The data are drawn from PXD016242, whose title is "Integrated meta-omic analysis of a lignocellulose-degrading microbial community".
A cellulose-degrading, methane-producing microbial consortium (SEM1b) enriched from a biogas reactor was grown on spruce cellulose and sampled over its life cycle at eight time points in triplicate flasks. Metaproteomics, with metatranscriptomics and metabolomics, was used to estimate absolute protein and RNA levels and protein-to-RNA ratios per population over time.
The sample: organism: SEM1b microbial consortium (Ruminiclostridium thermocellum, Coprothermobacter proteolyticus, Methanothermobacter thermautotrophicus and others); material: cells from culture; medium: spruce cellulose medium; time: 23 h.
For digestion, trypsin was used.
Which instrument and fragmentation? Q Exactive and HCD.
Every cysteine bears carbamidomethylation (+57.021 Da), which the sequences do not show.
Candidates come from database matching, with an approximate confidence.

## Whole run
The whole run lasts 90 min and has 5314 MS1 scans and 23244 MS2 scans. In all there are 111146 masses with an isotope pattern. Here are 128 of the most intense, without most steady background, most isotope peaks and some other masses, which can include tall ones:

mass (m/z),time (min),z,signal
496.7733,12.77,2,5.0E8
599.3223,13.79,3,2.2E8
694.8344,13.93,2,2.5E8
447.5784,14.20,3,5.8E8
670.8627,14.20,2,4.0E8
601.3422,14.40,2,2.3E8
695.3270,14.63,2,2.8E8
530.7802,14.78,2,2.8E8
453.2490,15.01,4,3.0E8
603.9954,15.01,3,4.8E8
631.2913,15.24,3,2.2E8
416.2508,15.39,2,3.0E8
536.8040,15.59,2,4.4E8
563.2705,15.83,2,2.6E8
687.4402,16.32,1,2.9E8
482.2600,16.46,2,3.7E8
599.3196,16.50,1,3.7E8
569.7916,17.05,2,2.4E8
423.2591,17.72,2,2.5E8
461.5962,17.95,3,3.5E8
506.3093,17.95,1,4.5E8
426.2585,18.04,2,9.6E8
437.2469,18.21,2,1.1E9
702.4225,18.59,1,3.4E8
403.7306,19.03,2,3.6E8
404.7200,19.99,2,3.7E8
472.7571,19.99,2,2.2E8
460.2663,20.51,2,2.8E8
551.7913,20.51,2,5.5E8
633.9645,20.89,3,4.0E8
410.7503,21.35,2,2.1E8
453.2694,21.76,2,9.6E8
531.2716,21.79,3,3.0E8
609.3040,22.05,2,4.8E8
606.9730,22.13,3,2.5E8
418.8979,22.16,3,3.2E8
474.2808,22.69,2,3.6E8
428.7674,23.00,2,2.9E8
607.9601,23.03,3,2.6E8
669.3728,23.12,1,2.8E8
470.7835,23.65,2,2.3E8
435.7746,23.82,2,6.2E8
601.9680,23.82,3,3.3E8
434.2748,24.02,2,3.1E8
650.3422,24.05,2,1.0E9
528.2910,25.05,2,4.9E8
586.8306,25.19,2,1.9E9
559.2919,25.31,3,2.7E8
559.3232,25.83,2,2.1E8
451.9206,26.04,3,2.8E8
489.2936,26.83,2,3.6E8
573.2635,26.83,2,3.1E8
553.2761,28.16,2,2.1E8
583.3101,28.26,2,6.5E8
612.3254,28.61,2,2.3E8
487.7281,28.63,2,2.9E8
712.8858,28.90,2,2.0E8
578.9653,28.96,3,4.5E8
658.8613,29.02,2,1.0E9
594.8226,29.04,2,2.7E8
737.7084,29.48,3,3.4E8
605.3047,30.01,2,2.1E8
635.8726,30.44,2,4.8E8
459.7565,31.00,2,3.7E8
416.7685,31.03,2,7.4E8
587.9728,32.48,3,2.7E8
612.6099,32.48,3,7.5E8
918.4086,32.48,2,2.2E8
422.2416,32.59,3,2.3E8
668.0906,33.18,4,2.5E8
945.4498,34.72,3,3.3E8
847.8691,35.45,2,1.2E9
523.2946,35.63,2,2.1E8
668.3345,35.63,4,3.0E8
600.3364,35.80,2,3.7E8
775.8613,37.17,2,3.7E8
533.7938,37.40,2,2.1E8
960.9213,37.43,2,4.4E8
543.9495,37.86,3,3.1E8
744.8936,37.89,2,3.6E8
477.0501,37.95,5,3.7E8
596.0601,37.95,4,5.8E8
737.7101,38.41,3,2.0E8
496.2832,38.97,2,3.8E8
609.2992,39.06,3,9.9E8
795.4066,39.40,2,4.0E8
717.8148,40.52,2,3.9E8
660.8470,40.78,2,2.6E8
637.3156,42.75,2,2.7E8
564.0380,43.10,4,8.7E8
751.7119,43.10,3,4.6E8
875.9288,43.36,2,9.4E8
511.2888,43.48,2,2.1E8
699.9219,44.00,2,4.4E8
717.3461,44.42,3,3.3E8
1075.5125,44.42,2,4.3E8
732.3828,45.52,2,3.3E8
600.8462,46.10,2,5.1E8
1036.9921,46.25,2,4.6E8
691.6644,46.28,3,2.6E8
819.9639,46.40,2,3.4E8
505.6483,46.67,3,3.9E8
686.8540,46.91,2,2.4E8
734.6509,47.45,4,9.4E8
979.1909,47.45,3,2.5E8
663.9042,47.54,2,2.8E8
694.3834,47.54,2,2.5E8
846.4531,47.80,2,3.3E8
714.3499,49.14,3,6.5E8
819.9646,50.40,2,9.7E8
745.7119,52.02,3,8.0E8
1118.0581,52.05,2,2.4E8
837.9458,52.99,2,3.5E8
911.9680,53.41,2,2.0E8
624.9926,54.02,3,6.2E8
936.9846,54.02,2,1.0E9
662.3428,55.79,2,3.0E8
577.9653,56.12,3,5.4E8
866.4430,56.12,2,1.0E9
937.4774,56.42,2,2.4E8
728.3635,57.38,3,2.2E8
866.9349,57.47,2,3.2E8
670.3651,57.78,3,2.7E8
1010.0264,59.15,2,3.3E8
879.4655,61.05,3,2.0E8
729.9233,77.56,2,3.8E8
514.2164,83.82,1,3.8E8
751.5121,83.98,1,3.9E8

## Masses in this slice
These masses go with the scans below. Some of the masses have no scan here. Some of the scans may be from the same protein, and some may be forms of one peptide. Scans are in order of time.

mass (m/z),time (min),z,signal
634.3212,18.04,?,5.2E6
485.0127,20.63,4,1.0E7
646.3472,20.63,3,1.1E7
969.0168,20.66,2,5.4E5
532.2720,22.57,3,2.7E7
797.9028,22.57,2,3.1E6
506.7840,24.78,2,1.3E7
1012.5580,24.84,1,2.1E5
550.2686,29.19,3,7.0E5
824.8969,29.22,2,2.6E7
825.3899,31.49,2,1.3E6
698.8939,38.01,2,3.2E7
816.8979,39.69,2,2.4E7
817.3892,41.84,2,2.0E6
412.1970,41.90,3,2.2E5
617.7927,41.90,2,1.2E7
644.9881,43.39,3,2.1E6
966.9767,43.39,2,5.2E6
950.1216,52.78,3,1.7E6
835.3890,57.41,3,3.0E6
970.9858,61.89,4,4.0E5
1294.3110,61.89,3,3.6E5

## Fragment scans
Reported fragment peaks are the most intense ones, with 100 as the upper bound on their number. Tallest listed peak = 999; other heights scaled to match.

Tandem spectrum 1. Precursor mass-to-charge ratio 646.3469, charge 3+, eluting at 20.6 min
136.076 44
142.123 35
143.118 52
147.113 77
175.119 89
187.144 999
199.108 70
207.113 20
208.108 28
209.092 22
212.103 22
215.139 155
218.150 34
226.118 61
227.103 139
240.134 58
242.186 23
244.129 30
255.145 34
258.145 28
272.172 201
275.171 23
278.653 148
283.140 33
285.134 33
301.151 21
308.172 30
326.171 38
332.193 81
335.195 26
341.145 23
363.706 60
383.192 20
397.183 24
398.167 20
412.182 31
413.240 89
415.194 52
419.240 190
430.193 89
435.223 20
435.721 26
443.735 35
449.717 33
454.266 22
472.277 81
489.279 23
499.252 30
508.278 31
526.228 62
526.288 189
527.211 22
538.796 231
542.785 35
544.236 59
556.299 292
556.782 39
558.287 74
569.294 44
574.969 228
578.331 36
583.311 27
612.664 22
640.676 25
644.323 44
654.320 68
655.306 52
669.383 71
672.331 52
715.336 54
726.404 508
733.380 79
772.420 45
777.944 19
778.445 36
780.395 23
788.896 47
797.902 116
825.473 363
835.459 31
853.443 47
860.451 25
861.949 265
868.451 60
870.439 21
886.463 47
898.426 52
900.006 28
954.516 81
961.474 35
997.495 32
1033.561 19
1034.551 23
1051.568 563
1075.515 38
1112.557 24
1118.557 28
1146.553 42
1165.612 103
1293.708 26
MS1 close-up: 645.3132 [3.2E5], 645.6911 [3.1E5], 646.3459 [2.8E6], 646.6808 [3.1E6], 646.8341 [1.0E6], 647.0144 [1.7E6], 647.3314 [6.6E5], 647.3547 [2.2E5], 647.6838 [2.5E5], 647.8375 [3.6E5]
Putative peptide: TIKEGDKNPEVGIHFPR
Certainty: 0.99
Protein: Lipoprotein (Cthe_1098, A3DEF1, Acetivibrio thermocellus)
Identified fragments:
y1: 175.119
a2: 187.144
int PE-CO: 199.108
int PE-H2O: 209.092
int NP: 212.103
b2: 215.139
int PE: 227.103
int KE-H2O: 240.134
int IK: 242.186
int DK: 244.129
y2-NH3: 255.145
int KE: 258.145
y2: 272.172
y4^2: 278.653
int HF: 285.134
int GDK: 301.151
int GIH: 308.172
int PEV: 326.171
y5^2: 335.195
int NPE: 341.145
y6^2: 363.706
int PEVG: 383.192
y7^2: 413.240
int GDKN: 415.194
y3: 419.240
int KEGD: 430.193
b8-NH3^2: 435.223
b8^2: 443.735
b4-H2O: 454.266
b4: 472.277
y9^2: 526.288
y4: 556.299
b10^2: 556.782
y15^3: 574.969
y10^2: 583.311
y16^3: 612.664
prec-NH3^3: 640.676
b6: 644.323
y5: 669.383
y6: 726.404
y13^2: 733.380
b7: 772.420
y14-H2O^2: 788.896
y14^2: 797.902
y7: 825.473
y15-NH3^2: 853.443
y15^2: 861.949
b8-H2O: 868.451
b8: 886.463
y8: 954.516
y9-H2O: 1033.561
y9-NH3: 1034.551
y9: 1051.568
b10: 1112.557
y10: 1165.612
y11: 1293.708

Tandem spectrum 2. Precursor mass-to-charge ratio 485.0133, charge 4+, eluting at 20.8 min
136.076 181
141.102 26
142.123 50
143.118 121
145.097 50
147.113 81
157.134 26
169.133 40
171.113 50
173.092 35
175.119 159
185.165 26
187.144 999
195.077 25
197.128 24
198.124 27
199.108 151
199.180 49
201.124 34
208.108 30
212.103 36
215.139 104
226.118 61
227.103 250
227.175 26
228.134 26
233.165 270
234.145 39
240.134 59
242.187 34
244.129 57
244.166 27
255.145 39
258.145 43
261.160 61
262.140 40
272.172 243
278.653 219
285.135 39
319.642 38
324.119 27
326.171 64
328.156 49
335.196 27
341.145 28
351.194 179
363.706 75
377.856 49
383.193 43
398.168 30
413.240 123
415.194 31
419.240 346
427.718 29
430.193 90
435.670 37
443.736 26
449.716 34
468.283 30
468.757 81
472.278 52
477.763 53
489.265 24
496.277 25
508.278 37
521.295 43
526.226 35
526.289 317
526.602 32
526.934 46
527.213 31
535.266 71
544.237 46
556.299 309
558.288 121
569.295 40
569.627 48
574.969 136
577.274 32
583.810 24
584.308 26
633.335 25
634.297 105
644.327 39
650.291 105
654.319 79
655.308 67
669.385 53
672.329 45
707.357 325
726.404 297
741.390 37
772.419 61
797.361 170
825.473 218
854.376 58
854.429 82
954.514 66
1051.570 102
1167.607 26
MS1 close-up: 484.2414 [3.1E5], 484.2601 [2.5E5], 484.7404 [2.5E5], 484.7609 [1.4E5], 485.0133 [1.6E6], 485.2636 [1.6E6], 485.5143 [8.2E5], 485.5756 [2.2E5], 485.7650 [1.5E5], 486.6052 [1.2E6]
The same neutral mass as scan 1, at another charge and at about the same time. Recurring here: scan 1's y6, y6^2, y7, y7^2, y8, y9, y9^2 and y15^3.
Putative peptide: TIKEGDKNPEVGIHFPR
Certainty: 0.99
Protein: Lipoprotein (Cthe_1098, A3DEF1, Acetivibrio thermocellus)
Identified fragments:
int GI-CO: 143.118
int GI: 171.113
y1: 175.119
a2: 187.144
b2-H2O: 197.128
int PE-CO: 199.108
int NP: 212.103
b2: 215.139
int PE: 227.103
int IK: 242.187
int DK: 244.129
y2-NH3: 255.145
b7^3: 258.145
y2: 272.172
y4^2: 278.653
int HF: 285.135
int PEV: 326.171
y5^2: 335.196
int NPE: 341.145
y9^3: 351.194
y6^2: 363.706
int PEVG: 383.193
y7^2: 413.240
int GDKN: 415.194
y3: 419.240
int KEGD: 430.193
b8^2: 443.736
y8-H2O^2: 468.757
b4: 472.278
y8^2: 477.763
int PEVGI: 496.277
y9^2: 526.289
y4: 556.299
y15^3: 574.969
int PEVGIH: 633.335
b6: 644.327
y5: 669.385
y6: 726.404
b7: 772.419
y7: 825.473
y8: 954.514
y9: 1051.570

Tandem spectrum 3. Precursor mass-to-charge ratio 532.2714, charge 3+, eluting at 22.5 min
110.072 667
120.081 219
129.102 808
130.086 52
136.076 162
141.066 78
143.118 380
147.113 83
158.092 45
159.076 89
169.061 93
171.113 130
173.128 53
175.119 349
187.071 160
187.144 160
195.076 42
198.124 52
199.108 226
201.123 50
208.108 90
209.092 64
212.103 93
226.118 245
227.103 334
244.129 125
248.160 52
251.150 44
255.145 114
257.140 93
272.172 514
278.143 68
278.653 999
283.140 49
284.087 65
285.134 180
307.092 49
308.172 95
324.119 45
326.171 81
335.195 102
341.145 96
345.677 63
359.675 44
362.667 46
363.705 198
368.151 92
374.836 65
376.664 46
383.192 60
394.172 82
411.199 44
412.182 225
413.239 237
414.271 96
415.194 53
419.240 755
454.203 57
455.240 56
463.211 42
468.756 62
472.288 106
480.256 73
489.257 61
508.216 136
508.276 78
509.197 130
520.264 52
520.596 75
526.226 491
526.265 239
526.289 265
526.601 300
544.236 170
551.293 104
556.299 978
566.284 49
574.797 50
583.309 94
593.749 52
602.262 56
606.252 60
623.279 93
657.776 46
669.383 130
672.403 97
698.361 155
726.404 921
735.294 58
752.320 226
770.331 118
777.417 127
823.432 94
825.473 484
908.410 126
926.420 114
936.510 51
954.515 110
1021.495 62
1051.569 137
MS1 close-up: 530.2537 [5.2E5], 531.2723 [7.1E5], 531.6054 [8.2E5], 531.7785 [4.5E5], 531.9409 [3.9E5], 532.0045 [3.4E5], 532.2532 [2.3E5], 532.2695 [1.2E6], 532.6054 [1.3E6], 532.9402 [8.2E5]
Against scan 1, the neutral mass is about 342.23 Da lighter. Recurring here: that scan's y6, y6^2, y7, y7^2, y8, y9, y9^2 and y10^2. Moved by the same mass: scan 1's b8 to 544.236 (b5 here), b10 to 770.331 (b7 here).
Putative peptide: EGDKNPEVGIHFPR
Certainty: 0.99
Protein: Lipoprotein (Cthe_1098, A3DEF1, Acetivibrio thermocellus)
Identified fragments:
H immonium: 110.072
F immonium: 120.081
int GI-CO: 143.118
y1-NH3: 158.092
a2: 159.076
b2-H2O: 169.061
int GI: 171.113
y1: 175.119
b2: 187.071
int PE-CO: 199.108
int PE-H2O: 209.092
int NP: 212.103
int PE: 227.103
int DK: 244.129
int IH: 251.150
y2-NH3: 255.145
int HF-CO: 257.140
y2: 272.172
y4^2: 278.653
b3-H2O: 284.087
int HF: 285.134
int GIH: 308.172
int PEV: 326.171
y5^2: 335.195
int NPE: 341.145
y6^2: 363.705
b7-H2O^2: 376.664
int PEVG: 383.192
b4-H2O: 412.182
y7^2: 413.239
int GDKN: 415.194
y3: 419.240
int GIHF: 455.240
y8-H2O^2: 468.756
y13^3: 489.257
b5-H2O: 526.226
prec-H2O^3: 526.265
y9^2: 526.289
prec-H2O^3 13C: 526.601
b5: 544.236
y4: 556.299
y10-NH3^2: 574.797
y10^2: 583.309
b6-H2O: 623.279
y5: 669.383
y6: 726.404
b7-H2O: 752.320
b7: 770.331
y7: 825.473
b9-H2O: 908.410
b9: 926.420
y8-H2O: 936.510
y8: 954.515
b10-H2O: 1021.495
y9: 1051.569

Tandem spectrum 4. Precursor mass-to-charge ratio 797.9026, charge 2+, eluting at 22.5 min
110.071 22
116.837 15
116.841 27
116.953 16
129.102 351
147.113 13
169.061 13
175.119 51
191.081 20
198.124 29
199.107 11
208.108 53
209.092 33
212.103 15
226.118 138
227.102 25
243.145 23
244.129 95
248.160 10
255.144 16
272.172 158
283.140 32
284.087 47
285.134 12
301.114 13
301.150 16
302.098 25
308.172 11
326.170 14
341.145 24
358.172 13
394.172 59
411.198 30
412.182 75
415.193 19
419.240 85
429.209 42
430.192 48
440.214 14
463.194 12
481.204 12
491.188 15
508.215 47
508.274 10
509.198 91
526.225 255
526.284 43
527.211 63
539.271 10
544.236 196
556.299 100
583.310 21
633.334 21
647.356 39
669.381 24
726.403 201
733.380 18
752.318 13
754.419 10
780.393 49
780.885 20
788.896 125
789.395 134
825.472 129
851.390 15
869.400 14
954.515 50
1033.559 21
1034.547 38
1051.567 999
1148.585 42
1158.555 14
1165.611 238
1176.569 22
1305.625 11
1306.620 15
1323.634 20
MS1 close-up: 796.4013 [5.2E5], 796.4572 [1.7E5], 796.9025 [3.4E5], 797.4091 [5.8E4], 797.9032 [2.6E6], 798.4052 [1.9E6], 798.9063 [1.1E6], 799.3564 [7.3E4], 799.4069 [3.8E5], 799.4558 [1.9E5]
The same neutral mass as scan 3, in a different charge state and at about the same time. The peaks in common include scan 3's y4, y5, y6, y7, y8, y9, y9^2 and y10^2.
Putative peptide: EGDKNPEVGIHFPR
Certainty: 0.99
Protein: Lipoprotein (Cthe_1098, A3DEF1, Acetivibrio thermocellus)
Identified fragments:
H immonium: 110.071
b2-H2O: 169.061
y1: 175.119
int PE-CO: 199.107
int PE-H2O: 209.092
int NP: 212.103
int PE: 227.102
int KN: 243.145
int DK: 244.129
y2-NH3: 255.144
y2: 272.172
b3-H2O: 284.087
int HF: 285.134
int GDK: 301.150
b3: 302.098
int GIH: 308.172
int PEV: 326.170
int NPE: 341.145
int DKN: 358.172
b4-H2O: 412.182
int GDKN: 415.193
y3: 419.240
b4: 430.192
int NPEV: 440.214
b5-H2O: 526.225
y9^2: 526.284
b5-NH3: 527.211
y4-NH3: 539.271
b5: 544.236
y4: 556.299
y10^2: 583.310
int PEVGIH: 633.334
y11^2: 647.356
y5: 669.381
y6: 726.403
y13^2: 733.380
b7-H2O: 752.318
prec-H2O^2: 788.896
prec-NH3^2: 789.395
y7: 825.472
b8-H2O: 851.390
b8: 869.400
y8: 954.515
y9-H2O: 1033.559
y9-NH3: 1034.547
y9: 1051.567
y10-NH3: 1148.585
b11-H2O: 1158.555
y10: 1165.611
b11: 1176.569
b12-H2O: 1305.625
b12-H2O 13C: 1306.620
b12: 1323.634

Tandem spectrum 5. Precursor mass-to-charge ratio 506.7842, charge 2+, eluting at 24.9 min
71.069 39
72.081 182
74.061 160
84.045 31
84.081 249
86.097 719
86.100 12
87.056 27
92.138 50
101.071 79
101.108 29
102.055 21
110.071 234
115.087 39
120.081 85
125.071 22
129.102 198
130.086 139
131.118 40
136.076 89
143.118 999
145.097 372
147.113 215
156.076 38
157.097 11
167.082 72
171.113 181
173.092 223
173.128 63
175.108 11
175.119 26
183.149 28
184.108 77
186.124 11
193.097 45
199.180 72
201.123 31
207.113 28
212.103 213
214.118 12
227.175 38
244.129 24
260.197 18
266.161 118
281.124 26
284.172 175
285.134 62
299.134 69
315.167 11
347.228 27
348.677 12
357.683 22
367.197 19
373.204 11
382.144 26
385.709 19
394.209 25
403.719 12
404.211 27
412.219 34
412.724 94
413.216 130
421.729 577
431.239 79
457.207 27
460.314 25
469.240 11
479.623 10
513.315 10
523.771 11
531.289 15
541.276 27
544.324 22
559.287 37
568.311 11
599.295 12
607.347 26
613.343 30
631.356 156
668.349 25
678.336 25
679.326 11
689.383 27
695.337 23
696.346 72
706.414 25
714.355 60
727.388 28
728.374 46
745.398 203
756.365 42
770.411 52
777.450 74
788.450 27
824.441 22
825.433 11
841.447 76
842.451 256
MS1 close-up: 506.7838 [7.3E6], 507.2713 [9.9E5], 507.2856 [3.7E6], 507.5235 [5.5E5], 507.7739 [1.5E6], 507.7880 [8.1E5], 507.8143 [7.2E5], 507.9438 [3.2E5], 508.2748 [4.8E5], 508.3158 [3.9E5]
Putative peptide: GLPNSLFHK
Certainty: 0.99
Protein: Lipoprotein (Cthe_1098, A3DEF1, Acetivibrio thermocellus)
Identified fragments:
K-NH3 immonium: 84.081
L/I immonium: 86.097
N immonium: 87.056
K immonium: 101.108
H immonium: 110.071
F immonium: 120.081
y1-H2O: 129.102
y1-NH3: 130.086
a2: 143.118
y1: 147.113
b2: 171.113
int SL-CO: 173.128
int PN-CO: 184.108
int SL: 201.123
int PN: 212.103
y2-H2O: 266.161
int PNS-H2O: 281.124
y2: 284.172
int FH: 285.134
int PNS: 299.134
int NSL: 315.167
y6^2: 373.204
int LPNS: 412.219
y7-H2O^2: 412.724
y7-NH3^2: 413.216
y7^2: 421.729
y3: 431.239
b5: 469.240
y4: 544.324
int PNSLF: 559.287
y5-H2O: 613.343
y5: 631.356
int PNSLFH: 696.346
y6-H2O: 727.388
y6-NH3: 728.374
y6: 745.398
y7-H2O: 824.441
y7: 842.451

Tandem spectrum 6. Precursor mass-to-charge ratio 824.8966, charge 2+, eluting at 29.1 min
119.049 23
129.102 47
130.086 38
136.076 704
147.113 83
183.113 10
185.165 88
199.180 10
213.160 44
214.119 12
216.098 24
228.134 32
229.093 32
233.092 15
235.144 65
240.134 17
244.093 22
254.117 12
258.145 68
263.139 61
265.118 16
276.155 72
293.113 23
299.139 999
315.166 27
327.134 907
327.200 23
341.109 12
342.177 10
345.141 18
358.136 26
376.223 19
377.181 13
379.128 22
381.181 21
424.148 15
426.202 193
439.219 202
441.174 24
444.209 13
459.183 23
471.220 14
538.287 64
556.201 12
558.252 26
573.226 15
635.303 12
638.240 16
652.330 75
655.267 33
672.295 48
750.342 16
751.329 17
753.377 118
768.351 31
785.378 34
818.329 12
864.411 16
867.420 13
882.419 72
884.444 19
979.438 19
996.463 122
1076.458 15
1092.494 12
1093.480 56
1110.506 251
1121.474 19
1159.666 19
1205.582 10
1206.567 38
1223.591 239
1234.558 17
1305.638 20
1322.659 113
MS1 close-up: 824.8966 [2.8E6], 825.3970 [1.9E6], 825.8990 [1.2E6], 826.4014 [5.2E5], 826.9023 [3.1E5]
Putative peptide: YYVLNNETNVYEK
Certainty: 0.99
Protein: Lipoprotein (Cthe_1098, A3DEF1, Acetivibrio thermocellus)
Identified fragments:
y1-H2O: 129.102
y1-NH3: 130.086
Y immonium: 136.076
y1: 147.113
int VL-CO: 185.165
int VL: 213.160
int NV: 214.119
int TN: 216.098
int LN: 228.134
int NN: 229.093
int YV-CO: 235.144
int NE: 244.093
y2-H2O: 258.145
int YV: 263.139
int YE-CO: 265.118
y2: 276.155
int YE: 293.113
a2: 299.139
int TNV: 315.166
b2: 327.134
int VLN: 327.200
int LNN: 342.177
int NET: 345.141
int NNE: 358.136
int YVL: 376.223
int NVY: 377.181
b3: 426.202
y3: 439.219
int ETNV: 444.209
int NNET: 459.183
int LNNE: 471.220
y4: 538.287
y5-NH3: 635.303
y5: 652.330
b6-NH3: 750.342
y6: 753.377
y7-H2O: 864.411
y7: 882.419
y8: 996.463
y9-H2O: 1092.494
y9: 1110.506
y10-H2O: 1205.582
y10-NH3: 1206.567
y10: 1223.591
y11-NH3: 1305.638
y11: 1322.659

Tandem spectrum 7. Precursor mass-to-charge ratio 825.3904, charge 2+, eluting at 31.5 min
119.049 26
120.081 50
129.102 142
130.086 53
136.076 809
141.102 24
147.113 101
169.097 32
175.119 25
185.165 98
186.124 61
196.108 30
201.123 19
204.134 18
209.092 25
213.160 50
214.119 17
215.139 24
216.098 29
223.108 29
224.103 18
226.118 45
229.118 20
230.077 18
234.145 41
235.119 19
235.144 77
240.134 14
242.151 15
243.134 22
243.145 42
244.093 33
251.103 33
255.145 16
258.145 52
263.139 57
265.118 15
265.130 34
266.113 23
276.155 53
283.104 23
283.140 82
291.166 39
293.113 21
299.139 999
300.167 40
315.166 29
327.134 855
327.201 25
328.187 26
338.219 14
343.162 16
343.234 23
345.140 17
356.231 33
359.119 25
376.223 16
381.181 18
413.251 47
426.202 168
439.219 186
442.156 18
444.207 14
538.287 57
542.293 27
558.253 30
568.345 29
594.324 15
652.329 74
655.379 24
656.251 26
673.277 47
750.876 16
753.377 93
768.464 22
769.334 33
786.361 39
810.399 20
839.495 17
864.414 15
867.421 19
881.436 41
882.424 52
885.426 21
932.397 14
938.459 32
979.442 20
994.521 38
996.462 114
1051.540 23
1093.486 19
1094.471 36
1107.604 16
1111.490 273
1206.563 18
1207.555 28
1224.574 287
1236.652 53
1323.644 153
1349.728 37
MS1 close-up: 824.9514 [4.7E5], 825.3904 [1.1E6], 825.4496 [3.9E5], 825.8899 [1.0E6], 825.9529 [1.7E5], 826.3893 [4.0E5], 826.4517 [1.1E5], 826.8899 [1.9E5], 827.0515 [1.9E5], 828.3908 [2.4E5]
Relative to scan 6, this peptide measures about 0.99 Da heavier. The peaks in common include that scan's y1, y2, y3, y4, y5, y6, y7 and y8. Shifted by that mass: that scan's y9 to 1111.490, y10 to 1224.574, y11 to 1323.644.
Putative peptide: YYVLN[+0.9840]NETNVYEK
Certainty: 0.98
Protein: Lipoprotein (Cthe_1098, A3DEF1, Acetivibrio thermocellus)
Identified fragments:
y1-H2O: 129.102
y1-NH3: 130.086
Y immonium: 136.076
y1: 147.113
int VL-CO: 185.165
int NV-CO: 186.124
int LN[+0.9840]-CO: 201.123
int VL: 213.160
int NV: 214.119
int TN: 216.098
int LN[+0.9840]: 229.118
int N[+0.9840]N: 230.077
int YV-CO: 235.144
int NE: 244.093
y2-H2O: 258.145
int YV: 263.139
int YE-CO: 265.118
y2: 276.155
int YE: 293.113
a2: 299.139
int TNV: 315.166
b2: 327.134
int VLN[+0.9840]: 328.187
int LN[+0.9840]N: 343.162
int NET: 345.140
int N[+0.9840]NE: 359.119
int YVL: 376.223
b3: 426.202
y3: 439.219
int ETNV: 444.207
y4: 538.287
y5: 652.329
y6: 753.377
y7-H2O: 864.414
y7: 882.424
y8-NH3: 979.442
y8: 996.462
y9-H2O: 1093.486
b9-H2O: 1094.471
y9: 1111.490
y10-H2O: 1206.563
y10-NH3: 1207.555
y10: 1224.574
y11: 1323.644

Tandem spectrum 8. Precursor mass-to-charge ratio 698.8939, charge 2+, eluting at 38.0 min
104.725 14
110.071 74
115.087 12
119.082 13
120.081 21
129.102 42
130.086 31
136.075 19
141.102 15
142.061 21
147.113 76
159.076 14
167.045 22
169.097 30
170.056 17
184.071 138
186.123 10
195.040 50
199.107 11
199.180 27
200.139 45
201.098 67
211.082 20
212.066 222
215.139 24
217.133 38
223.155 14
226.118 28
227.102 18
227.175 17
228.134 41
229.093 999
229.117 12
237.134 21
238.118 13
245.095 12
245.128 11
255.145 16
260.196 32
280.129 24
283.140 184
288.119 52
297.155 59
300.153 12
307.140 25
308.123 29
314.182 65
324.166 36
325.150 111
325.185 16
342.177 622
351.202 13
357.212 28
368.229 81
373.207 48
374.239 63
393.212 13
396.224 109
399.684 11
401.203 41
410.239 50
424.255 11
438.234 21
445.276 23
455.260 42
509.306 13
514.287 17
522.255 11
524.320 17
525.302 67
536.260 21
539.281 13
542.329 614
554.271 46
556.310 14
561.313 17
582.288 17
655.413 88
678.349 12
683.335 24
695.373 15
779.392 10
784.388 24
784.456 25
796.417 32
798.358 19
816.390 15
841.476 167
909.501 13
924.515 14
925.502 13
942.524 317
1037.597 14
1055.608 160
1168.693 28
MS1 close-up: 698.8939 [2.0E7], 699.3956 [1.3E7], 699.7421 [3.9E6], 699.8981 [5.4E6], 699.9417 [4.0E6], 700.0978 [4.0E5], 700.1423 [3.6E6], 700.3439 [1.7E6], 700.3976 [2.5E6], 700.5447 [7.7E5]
Putative peptide: NNLLTGEIPANIK
Certainty: 0.99
Protein: Lipoprotein (Cthe_1098, A3DEF1, Acetivibrio thermocellus)
Identified fragments:
y1-H2O: 129.102
y1-NH3: 130.086
int PA-CO: 141.102
y1: 147.113
int TG: 159.076
int PA: 169.097
int LL-CO: 199.180
int NL-CO: 200.139
a2: 201.098
b2-H2O: 211.082
b2-NH3: 212.066
int LT: 215.139
int LL: 227.175
int NL: 228.134
b2: 229.093
y2: 260.196
int PAN: 283.140
int TGE: 288.119
int GEI: 300.153
a3: 314.182
b3-H2O: 324.166
b3-NH3: 325.150
b3: 342.177
y3-NH3: 357.212
y3: 374.239
int IPAN: 396.224
int LTGE: 401.203
b4-NH3: 438.234
y4: 445.276
b4: 455.260
y5-NH3: 525.302
b5-NH3: 539.281
y5: 542.329
b5: 556.310
y6: 655.413
y7: 784.456
y8: 841.476
y9-H2O: 924.515
y9-NH3: 925.502
y9: 942.524
y10-H2O: 1037.597
y10: 1055.608
y11: 1168.693

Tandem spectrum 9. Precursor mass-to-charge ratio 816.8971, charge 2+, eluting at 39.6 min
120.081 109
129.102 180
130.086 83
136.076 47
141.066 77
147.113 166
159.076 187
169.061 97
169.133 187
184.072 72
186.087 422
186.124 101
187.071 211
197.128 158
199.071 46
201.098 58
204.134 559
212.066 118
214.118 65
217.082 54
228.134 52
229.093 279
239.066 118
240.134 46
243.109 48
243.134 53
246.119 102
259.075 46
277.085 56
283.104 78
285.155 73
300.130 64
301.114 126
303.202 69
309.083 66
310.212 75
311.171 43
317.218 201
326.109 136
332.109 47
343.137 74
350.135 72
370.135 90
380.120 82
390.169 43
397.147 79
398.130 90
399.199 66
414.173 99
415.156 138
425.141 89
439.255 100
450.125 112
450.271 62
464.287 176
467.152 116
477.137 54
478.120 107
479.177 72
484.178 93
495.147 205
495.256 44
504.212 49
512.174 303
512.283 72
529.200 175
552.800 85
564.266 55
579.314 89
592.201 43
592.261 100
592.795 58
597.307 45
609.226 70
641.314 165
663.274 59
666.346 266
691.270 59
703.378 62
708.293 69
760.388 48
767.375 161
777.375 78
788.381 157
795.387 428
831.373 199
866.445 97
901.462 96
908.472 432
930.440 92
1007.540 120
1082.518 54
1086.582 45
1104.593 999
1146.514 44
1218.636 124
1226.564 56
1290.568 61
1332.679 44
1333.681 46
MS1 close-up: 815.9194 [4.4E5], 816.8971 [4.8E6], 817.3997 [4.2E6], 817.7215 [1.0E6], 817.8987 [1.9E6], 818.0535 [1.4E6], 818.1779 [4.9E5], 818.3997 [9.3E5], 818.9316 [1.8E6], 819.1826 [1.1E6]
Putative peptide: DANNNPVIESDFIGK
Certainty: 0.99
Protein: Lipoprotein (Cthe_1098, A3DEF1, Acetivibrio thermocellus)
Identified fragments:
F immonium: 120.081
y1-H2O: 129.102
y1-NH3: 130.086
y1: 147.113
a2: 159.076
b2-H2O: 169.061
int PV-CO: 169.133
int AN: 186.087
y2-H2O: 186.124
b2: 187.071
int PV: 197.128
int ES-H2O: 199.071
int NN-CO: 201.098
y2: 204.134
int ES: 217.082
int NN: 229.093
int IE: 243.134
b3-H2O: 283.104
int ANN: 300.130
b3: 301.114
int PVI: 310.212
int NPV: 311.171
y3: 317.218
int ESD: 332.109
int NNN: 343.137
int SDF: 350.135
b4-H2O: 397.147
b4-NH3: 398.130
int ANNN: 414.173
b4: 415.156
int PVIE: 439.255
y4: 464.287
int ESDF: 479.177
b5-NH3: 512.174
b5: 529.200
y10^2: 552.800
y5: 579.314
b6-NH3: 609.226
int PVIESD: 641.314
y6: 666.346
b7-NH3: 708.293
y7-H2O: 777.375
y7: 795.387
y8: 908.472
y9: 1007.540
y10-H2O: 1086.582
y10: 1104.593
y11: 1218.636
y12: 1332.679
y12 13C: 1333.681

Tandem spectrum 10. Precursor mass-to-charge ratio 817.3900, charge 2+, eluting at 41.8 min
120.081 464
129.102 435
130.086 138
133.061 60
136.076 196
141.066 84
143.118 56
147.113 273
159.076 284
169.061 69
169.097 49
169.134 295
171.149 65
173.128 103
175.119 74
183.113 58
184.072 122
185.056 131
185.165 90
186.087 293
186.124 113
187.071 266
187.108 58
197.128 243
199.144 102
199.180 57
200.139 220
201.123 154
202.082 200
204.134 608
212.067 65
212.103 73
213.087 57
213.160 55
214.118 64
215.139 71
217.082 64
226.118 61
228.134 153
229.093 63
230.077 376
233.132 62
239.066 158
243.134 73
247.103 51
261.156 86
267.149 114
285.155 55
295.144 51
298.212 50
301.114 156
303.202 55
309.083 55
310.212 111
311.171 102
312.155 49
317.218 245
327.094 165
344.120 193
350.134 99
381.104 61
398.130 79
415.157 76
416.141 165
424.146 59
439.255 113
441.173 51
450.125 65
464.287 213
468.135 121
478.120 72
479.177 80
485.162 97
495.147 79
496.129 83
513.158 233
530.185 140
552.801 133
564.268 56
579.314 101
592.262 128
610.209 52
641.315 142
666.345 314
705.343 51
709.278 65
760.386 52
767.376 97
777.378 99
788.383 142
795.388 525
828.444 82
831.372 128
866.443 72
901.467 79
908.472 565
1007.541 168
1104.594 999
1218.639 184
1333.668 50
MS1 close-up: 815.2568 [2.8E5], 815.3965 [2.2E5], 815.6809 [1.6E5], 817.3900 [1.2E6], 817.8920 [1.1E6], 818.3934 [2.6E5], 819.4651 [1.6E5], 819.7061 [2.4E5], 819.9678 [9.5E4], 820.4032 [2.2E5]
Relative to scan 9, the neutral mass is about 0.99 Da heavier. Shared peaks include scan 9's y5, y6, y7, y8, y9, y10, y10^2 and y11. Moved by the same mass: scan 9's b4 to 416.141, b5 to 530.185, y12 to 1333.668.
Putative peptide: DANN[+0.9840]NPVIESDFIGK
Certainty: 0.95
Protein: Lipoprotein (Cthe_1098, A3DEF1, Acetivibrio thermocellus)
Identified fragments:
F immonium: 120.081
y1-H2O: 129.102
y1-NH3: 130.086
y1: 147.113
a2: 159.076
b2-H2O: 169.061
int PV-CO: 169.134
int VI-CO: 185.165
int AN: 186.087
y2-H2O: 186.124
b2: 187.071
y2-NH3: 187.108
int PV: 197.128
int NN[+0.9840]-CO: 202.082
y2: 204.134
int NP: 212.103
int VI: 213.160
int IE-CO: 215.139
int ES: 217.082
int NN[+0.9840]: 230.077
int IE: 243.134
b3: 301.114
int PVI: 310.212
int NPV: 311.171
y3: 317.218
int NN[+0.9840]N: 344.120
int SDF: 350.134
b4-H2O: 398.130
int ANN[+0.9840]N: 415.157
b4: 416.141
int PVIE: 439.255
int NN[+0.9840]NP: 441.173
y4: 464.287
int ESDF: 479.177
b5-NH3: 513.158
b5: 530.185
y10^2: 552.801
y5: 579.314
b6-NH3: 610.209
int PVIESD: 641.315
y6: 666.345
b7-NH3: 709.278
y7-H2O: 777.378
y7: 795.388
y8: 908.472
y9: 1007.541
y10: 1104.594
y11: 1218.639
y12: 1333.668

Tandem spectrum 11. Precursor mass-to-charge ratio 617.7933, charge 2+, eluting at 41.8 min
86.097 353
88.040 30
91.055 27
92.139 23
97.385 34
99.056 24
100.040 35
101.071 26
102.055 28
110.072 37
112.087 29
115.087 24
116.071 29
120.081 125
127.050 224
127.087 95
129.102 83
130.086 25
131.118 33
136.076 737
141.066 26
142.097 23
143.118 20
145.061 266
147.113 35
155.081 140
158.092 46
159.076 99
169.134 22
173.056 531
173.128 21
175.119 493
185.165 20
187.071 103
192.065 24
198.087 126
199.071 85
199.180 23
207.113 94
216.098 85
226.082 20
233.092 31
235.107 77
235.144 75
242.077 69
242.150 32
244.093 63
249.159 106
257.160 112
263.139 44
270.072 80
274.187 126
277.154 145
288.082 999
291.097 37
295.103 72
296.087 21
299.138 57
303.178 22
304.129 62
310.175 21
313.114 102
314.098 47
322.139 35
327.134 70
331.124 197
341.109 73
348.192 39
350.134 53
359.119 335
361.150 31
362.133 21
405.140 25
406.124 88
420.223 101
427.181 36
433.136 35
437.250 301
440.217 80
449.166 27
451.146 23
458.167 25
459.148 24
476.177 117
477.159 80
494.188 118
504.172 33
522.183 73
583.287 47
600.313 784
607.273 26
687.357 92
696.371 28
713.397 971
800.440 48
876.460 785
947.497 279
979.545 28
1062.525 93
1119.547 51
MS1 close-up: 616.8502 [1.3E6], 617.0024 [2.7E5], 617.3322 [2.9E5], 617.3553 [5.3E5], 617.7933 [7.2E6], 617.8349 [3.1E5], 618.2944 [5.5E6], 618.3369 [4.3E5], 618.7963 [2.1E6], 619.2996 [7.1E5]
Putative peptide: N[+0.9840]GDAYLYYVR
Certainty: 0.99
Protein: Lipoprotein (Cthe_1098, A3DEF1, Acetivibrio thermocellus)
Identified fragments:
L/I immonium: 86.097
a1: 88.040
R-NH3 immonium: 112.087
Y immonium: 136.076
a2: 145.061
y1-NH3: 158.092
int DA-CO: 159.076
b2: 173.056
y1: 175.119
int DA: 187.071
int AY-CO: 207.113
int AY: 235.107
int YV-CO: 235.144
int GDA: 244.093
int YL-CO: 249.159
y2-NH3: 257.160
int YV: 263.139
b3-H2O: 270.072
y2: 274.187
int YL: 277.154
b3: 288.082
int YY-CO: 299.138
int YY: 327.134
a4: 331.124
b4-H2O: 341.109
int AYL: 348.192
int DAY: 350.134
b4: 359.119
y3-NH3: 420.223
y3: 437.250
int YLY: 440.217
a5: 494.188
b5-H2O: 504.172
b5: 522.183
y4-NH3: 583.287
y4: 600.313
y5-NH3: 696.371
y5: 713.397
y6: 876.460
y7: 947.497
y8: 1062.525
y9: 1119.547

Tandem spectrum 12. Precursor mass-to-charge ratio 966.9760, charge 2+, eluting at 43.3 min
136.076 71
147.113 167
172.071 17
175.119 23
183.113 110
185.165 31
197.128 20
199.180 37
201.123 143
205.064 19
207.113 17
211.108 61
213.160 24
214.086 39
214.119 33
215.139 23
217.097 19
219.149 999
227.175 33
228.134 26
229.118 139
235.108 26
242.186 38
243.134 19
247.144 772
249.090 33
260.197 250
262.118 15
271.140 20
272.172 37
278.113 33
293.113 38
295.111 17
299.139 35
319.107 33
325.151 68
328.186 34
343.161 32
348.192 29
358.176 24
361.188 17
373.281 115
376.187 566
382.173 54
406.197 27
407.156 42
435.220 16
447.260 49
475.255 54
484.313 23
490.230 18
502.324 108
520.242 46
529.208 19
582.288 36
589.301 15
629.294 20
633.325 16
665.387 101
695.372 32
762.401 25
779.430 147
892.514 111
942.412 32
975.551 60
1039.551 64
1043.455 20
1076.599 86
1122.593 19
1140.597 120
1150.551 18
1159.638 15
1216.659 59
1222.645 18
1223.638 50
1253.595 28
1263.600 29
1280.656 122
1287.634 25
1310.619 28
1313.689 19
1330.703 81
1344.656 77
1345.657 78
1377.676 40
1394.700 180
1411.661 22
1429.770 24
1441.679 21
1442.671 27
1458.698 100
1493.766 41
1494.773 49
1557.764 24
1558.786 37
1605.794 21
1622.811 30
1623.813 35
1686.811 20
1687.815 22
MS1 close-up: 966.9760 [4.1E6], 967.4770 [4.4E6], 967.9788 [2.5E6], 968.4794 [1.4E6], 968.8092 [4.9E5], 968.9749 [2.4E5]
Putative peptide: FVEVNGM[+15.9949]TM[+15.9949]LNYEILK
Certainty: 0.99
Protein: Lipoprotein (Cthe_1098, A3DEF1, Acetivibrio thermocellus)
Identified fragments:
Y immonium: 136.076
y1: 147.113
int NG: 172.071
int IL-CO: 199.180
int VE-CO: 201.123
int GM[+15.9949]: 205.064
int VE-H2O: 211.108
int VN: 214.119
int EI-CO: 215.139
a2: 219.149
int IL: 227.175
int LN: 228.134
int VE: 229.118
y2-H2O: 242.186
int EI: 243.134
b2: 247.144
int M[+15.9949]T: 249.090
y2: 260.197
int VNG: 271.140
int NY: 278.113
int YE: 293.113
int NGM[+15.9949]: 319.107
int EVN-H2O: 325.151
int VEV: 328.186
int EVN: 343.161
a3: 348.192
b3-H2O: 358.176
y3: 373.281
b3: 376.187
int YEI: 406.197
int NYE: 407.156
a4: 447.260
b4: 475.255
y4-H2O: 484.313
y4: 502.324
int LNYE: 520.242
b5: 589.301
b6-NH3: 629.294
y5: 665.387
y6-NH3: 762.401
y6: 779.430
y7: 892.514
y8-CH4SO: 975.551
y8: 1039.551
y9-CH4SO: 1076.599
y9-H2O: 1122.593
y9: 1140.597
y10-CH4SO: 1223.638
y11-CH4SO: 1280.656
y10: 1287.634
y11: 1344.656
y11 13C: 1345.657
y12-CH4SO: 1394.700
y12-NH3: 1441.679
y12-NH3 13C: 1442.671
y12: 1458.698
y13-CH4SO: 1493.766
y13-CH4SO 13C: 1494.773
y13: 1557.764
y14-CH4SO: 1622.811
y14-CH4SO 13C: 1623.813
y14: 1686.811
y14 13C: 1687.815

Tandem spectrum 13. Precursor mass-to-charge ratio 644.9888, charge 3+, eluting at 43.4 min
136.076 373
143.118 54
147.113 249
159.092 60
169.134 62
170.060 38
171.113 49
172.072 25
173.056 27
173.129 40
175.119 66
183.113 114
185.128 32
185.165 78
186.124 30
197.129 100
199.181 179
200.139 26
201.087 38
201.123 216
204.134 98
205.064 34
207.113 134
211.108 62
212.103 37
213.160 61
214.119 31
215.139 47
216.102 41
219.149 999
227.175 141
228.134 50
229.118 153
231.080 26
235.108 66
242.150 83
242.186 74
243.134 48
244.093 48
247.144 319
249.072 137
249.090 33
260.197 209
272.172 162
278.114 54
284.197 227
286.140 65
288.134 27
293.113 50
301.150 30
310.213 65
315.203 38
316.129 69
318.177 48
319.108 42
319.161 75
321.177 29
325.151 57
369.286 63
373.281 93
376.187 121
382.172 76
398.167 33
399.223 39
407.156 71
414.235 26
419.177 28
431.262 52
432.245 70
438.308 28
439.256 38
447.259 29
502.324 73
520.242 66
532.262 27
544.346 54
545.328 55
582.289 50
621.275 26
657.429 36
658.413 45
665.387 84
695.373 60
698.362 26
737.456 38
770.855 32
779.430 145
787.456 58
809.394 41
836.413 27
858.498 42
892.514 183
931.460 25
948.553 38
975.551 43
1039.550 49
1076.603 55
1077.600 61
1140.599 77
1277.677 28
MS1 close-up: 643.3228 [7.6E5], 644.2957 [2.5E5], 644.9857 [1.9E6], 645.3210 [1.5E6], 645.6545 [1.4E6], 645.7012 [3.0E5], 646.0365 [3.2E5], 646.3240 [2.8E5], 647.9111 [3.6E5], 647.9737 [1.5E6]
The same neutral mass as scan 12, at another charge and at about the same time. Recurring here: scan 12's y2, y3, y4, y5, y6, y7, y8 and y9.
Putative peptide: FVEVNGM[+15.9949]TM[+15.9949]LNYEILK
Certainty: 0.99
Protein: Lipoprotein (Cthe_1098, A3DEF1, Acetivibrio thermocellus)
Identified fragments:
Y immonium: 136.076
y1: 147.113
a2: 219.149
y2-H2O: 242.186
b2: 247.144
y2: 260.197
int NGM[+15.9949]: 319.108
y3: 373.281
b3: 376.187
int NYE: 407.156
y4: 502.324
int LNYE: 520.242
y5: 665.387
y6: 779.430
y7: 892.514
y8-CH4SO: 975.551
y8: 1039.550
y9-CH4SO: 1076.603
y9: 1140.599
Probably co-isolated: IAHVLDISVEAELGVIAGK (3+), giving b2 185.128, y2 204.134, y6 544.346, y7 657.429, b9 948.553, b10 1077.600, b12 1277.677

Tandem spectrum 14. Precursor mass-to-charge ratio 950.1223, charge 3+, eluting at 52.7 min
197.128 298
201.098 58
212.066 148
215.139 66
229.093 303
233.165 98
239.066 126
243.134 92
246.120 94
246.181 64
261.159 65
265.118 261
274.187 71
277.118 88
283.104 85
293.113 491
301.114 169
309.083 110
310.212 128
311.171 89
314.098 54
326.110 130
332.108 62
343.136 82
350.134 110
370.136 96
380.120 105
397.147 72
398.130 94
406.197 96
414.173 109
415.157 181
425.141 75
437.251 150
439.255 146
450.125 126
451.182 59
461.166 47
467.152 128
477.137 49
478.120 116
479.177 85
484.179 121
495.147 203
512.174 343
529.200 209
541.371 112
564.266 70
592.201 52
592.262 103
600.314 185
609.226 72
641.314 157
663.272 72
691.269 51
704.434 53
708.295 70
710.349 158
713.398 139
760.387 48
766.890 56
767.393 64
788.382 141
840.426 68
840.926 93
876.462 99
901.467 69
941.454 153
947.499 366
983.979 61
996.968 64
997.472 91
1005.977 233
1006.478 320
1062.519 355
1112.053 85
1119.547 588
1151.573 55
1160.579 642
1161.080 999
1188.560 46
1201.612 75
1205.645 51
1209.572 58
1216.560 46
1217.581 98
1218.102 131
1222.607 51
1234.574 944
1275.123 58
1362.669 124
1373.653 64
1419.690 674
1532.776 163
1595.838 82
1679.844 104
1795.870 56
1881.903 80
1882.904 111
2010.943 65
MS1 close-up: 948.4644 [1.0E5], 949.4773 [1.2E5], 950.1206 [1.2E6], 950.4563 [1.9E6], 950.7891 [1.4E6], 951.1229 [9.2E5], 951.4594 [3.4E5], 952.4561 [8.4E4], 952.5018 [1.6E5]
Against scan 11, the neutral mass is about 1613.77 Da heavier. Shared peaks include scan 11's y2, y3, y4, y5, y6, y7, y8 and y9.
Putative peptide: DANNNPVIESDFIGKN[+0.9840]GDAYLYYVR
Certainty: 0.99
Protein: Lipoprotein (Cthe_1098, A3DEF1, Acetivibrio thermocellus)
Identified fragments:
int PV: 197.128
int NN-CO: 201.098
int IE-CO: 215.139
int NN: 229.093
int FI-CO: 233.165
int IE: 243.134
int FI: 261.159
y2: 274.187
b3-H2O: 283.104
b3: 301.114
int PVI: 310.212
int NPV: 311.171
int ESD-H2O: 314.098
int ESD: 332.108
int NNN: 343.136
int SDF: 350.134
b4-H2O: 397.147
b4-NH3: 398.130
int ANNN: 414.173
b4: 415.157
y3: 437.251
int PVIE: 439.255
int ESDF: 479.177
b5-NH3: 512.174
b5: 529.200
y4: 600.314
b6-NH3: 609.226
int PVIESD: 641.314
b7-NH3: 708.295
y12^2: 710.349
y5: 713.398
y13^2: 766.890
y13^2 13C: 767.393
y14^2: 840.426
y14^2 13C: 840.926
y6: 876.462
y16^2: 941.454
y7: 947.499
y17-H2O^2: 996.968
y17-NH3^2: 997.472
y17^2: 1005.977
y17^2 13C: 1006.478
y8: 1062.519
y19^2: 1112.053
y9: 1119.547
y20-H2O^2: 1151.573
y20^2: 1160.579
y20^2 13C: 1161.080
y10-H2O: 1216.560
y10: 1234.574
y11: 1362.669
y12: 1419.690
y13: 1532.776
y14: 1679.844
y16: 1881.903
y16 13C: 1882.904
y17: 2010.943

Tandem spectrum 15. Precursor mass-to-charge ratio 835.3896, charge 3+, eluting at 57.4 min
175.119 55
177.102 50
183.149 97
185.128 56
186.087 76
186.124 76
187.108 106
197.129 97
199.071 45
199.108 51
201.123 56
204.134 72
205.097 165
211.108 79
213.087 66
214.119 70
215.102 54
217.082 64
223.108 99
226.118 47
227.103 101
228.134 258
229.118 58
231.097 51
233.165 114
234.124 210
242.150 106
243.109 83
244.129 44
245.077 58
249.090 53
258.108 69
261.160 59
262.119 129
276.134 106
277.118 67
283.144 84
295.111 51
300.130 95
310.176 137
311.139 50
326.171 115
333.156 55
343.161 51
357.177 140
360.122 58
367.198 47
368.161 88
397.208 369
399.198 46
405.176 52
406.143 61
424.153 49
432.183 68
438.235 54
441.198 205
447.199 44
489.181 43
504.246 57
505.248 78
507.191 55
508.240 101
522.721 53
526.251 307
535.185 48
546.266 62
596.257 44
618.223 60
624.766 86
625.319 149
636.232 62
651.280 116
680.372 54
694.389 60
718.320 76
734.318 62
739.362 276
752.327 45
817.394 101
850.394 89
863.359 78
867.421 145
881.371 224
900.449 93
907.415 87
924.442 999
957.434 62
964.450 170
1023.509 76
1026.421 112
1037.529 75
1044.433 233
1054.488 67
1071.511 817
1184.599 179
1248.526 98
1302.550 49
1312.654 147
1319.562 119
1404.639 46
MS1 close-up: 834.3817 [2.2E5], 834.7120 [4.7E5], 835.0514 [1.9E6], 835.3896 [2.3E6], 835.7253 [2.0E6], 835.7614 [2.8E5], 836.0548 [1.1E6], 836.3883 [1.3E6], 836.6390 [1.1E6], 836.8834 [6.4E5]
Putative peptide: VQEFM[+15.9949]TEYFGALFGQNVESYK picked at isotope +1
Certainty: 0.99
Protein: Lipoprotein (Cthe_1098, A3DEF1, Acetivibrio thermocellus)
Identified fragments:
int FG-CO: 177.102
int AL: 185.128
int GQ: 186.087
int NV-CO: 186.124
int ES-H2O: 199.071
y3^2: 199.108
int VE-CO: 201.123
int FG: 205.097
b2-NH3: 211.108
int TE-H2O: 213.087
int NV: 214.119
int ES: 217.082
b2: 228.134
int VE: 229.118
int TE: 231.097
int LF-CO: 233.165
int GAL: 242.150
int QN: 243.109
int M[+15.9949]T: 249.090
int QE: 258.108
int LF: 261.160
int FGA: 276.134
int EF: 277.118
int YF-CO: 283.144
int FM[+15.9949]: 295.111
int GQN: 300.130
y2: 310.176
int YF: 311.139
int FGQ: 333.156
int NVE: 343.161
b3: 357.177
int YFG: 368.161
y3: 397.208
int GQNV: 399.198
int QEF: 405.176
int EFM[+15.9949]-H2O: 406.143
int EFM[+15.9949]: 424.153
int FGQN: 447.199
b4: 504.246
b4 13C: 505.248
y4-H2O: 508.240
y4: 526.251
y5: 625.319
b5: 651.280
b6-H2O: 734.318
y6: 739.362
b6: 752.327
y7-NH3: 850.394
b7-H2O: 863.359
y7: 867.421
b7: 881.371
y8-NH3: 907.415
y8: 924.442
b8-H2O: 1026.421
b8: 1044.433
y9-NH3: 1054.488
y9: 1071.511
y10: 1184.599
b10: 1248.526
y12: 1312.654
b11: 1319.562

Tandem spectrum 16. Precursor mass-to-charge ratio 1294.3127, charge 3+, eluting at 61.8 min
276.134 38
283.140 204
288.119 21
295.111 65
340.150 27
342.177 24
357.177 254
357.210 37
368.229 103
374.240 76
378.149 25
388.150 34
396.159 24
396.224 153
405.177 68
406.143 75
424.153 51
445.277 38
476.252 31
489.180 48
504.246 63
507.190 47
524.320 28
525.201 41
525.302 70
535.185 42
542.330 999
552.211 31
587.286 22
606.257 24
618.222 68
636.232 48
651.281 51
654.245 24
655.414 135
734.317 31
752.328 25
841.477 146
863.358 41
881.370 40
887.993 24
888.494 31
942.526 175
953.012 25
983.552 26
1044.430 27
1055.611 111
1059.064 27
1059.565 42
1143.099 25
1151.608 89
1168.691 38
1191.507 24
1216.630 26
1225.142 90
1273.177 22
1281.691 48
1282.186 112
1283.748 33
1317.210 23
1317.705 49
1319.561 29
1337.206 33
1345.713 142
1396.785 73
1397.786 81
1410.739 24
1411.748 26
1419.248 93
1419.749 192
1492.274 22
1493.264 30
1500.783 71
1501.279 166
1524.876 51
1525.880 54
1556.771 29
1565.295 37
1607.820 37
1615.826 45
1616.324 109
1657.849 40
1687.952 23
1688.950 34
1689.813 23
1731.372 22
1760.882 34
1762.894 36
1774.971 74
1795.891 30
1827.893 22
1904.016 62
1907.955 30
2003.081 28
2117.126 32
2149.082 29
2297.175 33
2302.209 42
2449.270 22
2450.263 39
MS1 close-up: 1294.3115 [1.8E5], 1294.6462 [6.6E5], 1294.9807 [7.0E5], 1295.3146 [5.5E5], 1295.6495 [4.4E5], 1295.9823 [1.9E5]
Against scan 8, the neutral mass is about 2484.14 Da heavier. Recurring here: that scan's y3, y4, y5, y6, y8, y9, y10 and y11.
Putative peptide: VQEFM[+15.9949]TEYFGALFGQNVESYKNNLLTGEIPANIK
Certainty: 0.99
Protein: Lipoprotein (Cthe_1098, A3DEF1, Acetivibrio thermocellus)
Identified fragments:
int FGA: 276.134
int PAN: 283.140
int TGE: 288.119
int FM[+15.9949]: 295.111
b3-NH3: 340.150
int QNV: 342.177
b3: 357.177
y3-NH3: 357.210
y3: 374.240
int FM[+15.9949]T-H2O: 378.149
int FM[+15.9949]T: 396.159
int IPAN: 396.224
int QEF: 405.177
int EFM[+15.9949]-H2O: 406.143
int EFM[+15.9949]: 424.153
y4: 445.277
a4: 476.252
b4: 504.246
int EFM[+15.9949]T: 525.201
y5-NH3: 525.302
y5: 542.330
int QEFM[+15.9949]: 552.211
b5-CH4SO: 587.286
b5: 651.281
y6: 655.414
b6-H2O: 734.317
b6: 752.328
y8: 841.477
b7-H2O: 863.358
b7: 881.370
y16^2: 887.993
y16^2 13C: 888.494
y9: 942.526
b8: 1044.430
y10: 1055.611
y19^2: 1059.064
y19^2 13C: 1059.565
y21-NH3^2: 1143.099
y21^2: 1151.608
y11: 1168.691
b9: 1191.507
y22-NH3^2: 1216.630
y22^2: 1225.142
y23-NH3^2: 1273.177
y23^2: 1281.691
y23^2 13C: 1282.186
y24^2: 1317.210
y24^2 13C: 1317.705
b11: 1319.561
y25-NH3^2: 1337.206
y25^2: 1345.713
y13: 1396.785
y13 13C: 1397.786
y26-NH3^2: 1410.739
y26^2: 1419.248
y26^2 13C: 1419.749
y27-NH3^2: 1492.274
y27^2: 1500.783
y27^2 13C: 1501.279
y14: 1524.876
y14 13C: 1525.880
y28-NH3^2: 1556.771
y28^2: 1565.295
y29^2: 1615.826
y29^2 13C: 1616.324
y15: 1687.952
y15 13C: 1688.950
y16: 1774.971
y17: 1904.016
y18: 2003.081
y19: 2117.126
y21: 2302.209
y22: 2449.270
y22 13C: 2450.263

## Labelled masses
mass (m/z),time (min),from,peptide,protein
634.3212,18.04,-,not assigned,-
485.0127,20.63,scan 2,TIKEGDKNPEVGIHFPR,Lipoprotein (A3DEF1)
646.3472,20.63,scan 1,TIKEGDKNPEVGIHFPR,Lipoprotein (A3DEF1)
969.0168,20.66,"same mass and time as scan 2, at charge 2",TIKEGDKNPEVGIHFPR,Lipoprotein (A3DEF1)
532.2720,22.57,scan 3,EGDKNPEVGIHFPR,Lipoprotein (A3DEF1)
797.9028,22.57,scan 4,EGDKNPEVGIHFPR,Lipoprotein (A3DEF1)
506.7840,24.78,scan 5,GLPNSLFHK,Lipoprotein (A3DEF1)
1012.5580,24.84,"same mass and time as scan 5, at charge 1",GLPNSLFHK,Lipoprotein (A3DEF1)
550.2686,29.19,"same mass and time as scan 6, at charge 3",YYVLNNETNVYEK,Lipoprotein (A3DEF1)
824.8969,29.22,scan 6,YYVLNNETNVYEK,Lipoprotein (A3DEF1)
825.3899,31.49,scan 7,YYVLN[+0.9840]NETNVYEK,Lipoprotein (A3DEF1)
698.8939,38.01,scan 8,NNLLTGEIPANIK,Lipoprotein (A3DEF1)
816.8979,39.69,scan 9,DANNNPVIESDFIGK,Lipoprotein (A3DEF1)
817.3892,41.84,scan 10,DANN[+0.9840]NPVIESDFIGK,Lipoprotein (A3DEF1)
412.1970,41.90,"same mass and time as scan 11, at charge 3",N[+0.9840]GDAYLYYVR,Lipoprotein (A3DEF1)
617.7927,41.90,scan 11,N[+0.9840]GDAYLYYVR,Lipoprotein (A3DEF1)
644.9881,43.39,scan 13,FVEVNGM[+15.9949]TM[+15.9949]LNYEILK,Lipoprotein (A3DEF1)
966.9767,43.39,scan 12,FVEVNGM[+15.9949]TM[+15.9949]LNYEILK,Lipoprotein (A3DEF1)
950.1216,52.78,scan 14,DANNNPVIESDFIGKN[+0.9840]GDAYLYYVR,Lipoprotein (A3DEF1)
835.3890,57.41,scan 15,VQEFM[+15.9949]TEYFGALFGQNVESYK picked at isotope +1,Lipoprotein (A3DEF1)
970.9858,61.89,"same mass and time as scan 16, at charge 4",VQEFM[+15.9949]TEYFGALFGQNVESYKNNLLTGEIPANIK,Lipoprotein (A3DEF1)
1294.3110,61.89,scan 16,VQEFM[+15.9949]TEYFGALFGQNVESYKNNLLTGEIPANIK,Lipoprotein (A3DEF1)

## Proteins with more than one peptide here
- Scans 1, 2, 3, 4, 5, 6, 7, 8, 9, 10, 11, 12, 13, 14, 15 and 16: 11 peptides of Lipoprotein (Cthe_1098, A3DEF1, Acetivibrio thermocellus). These scans cover residues 53-86, 93-150 and 157-178 of its 429 residues.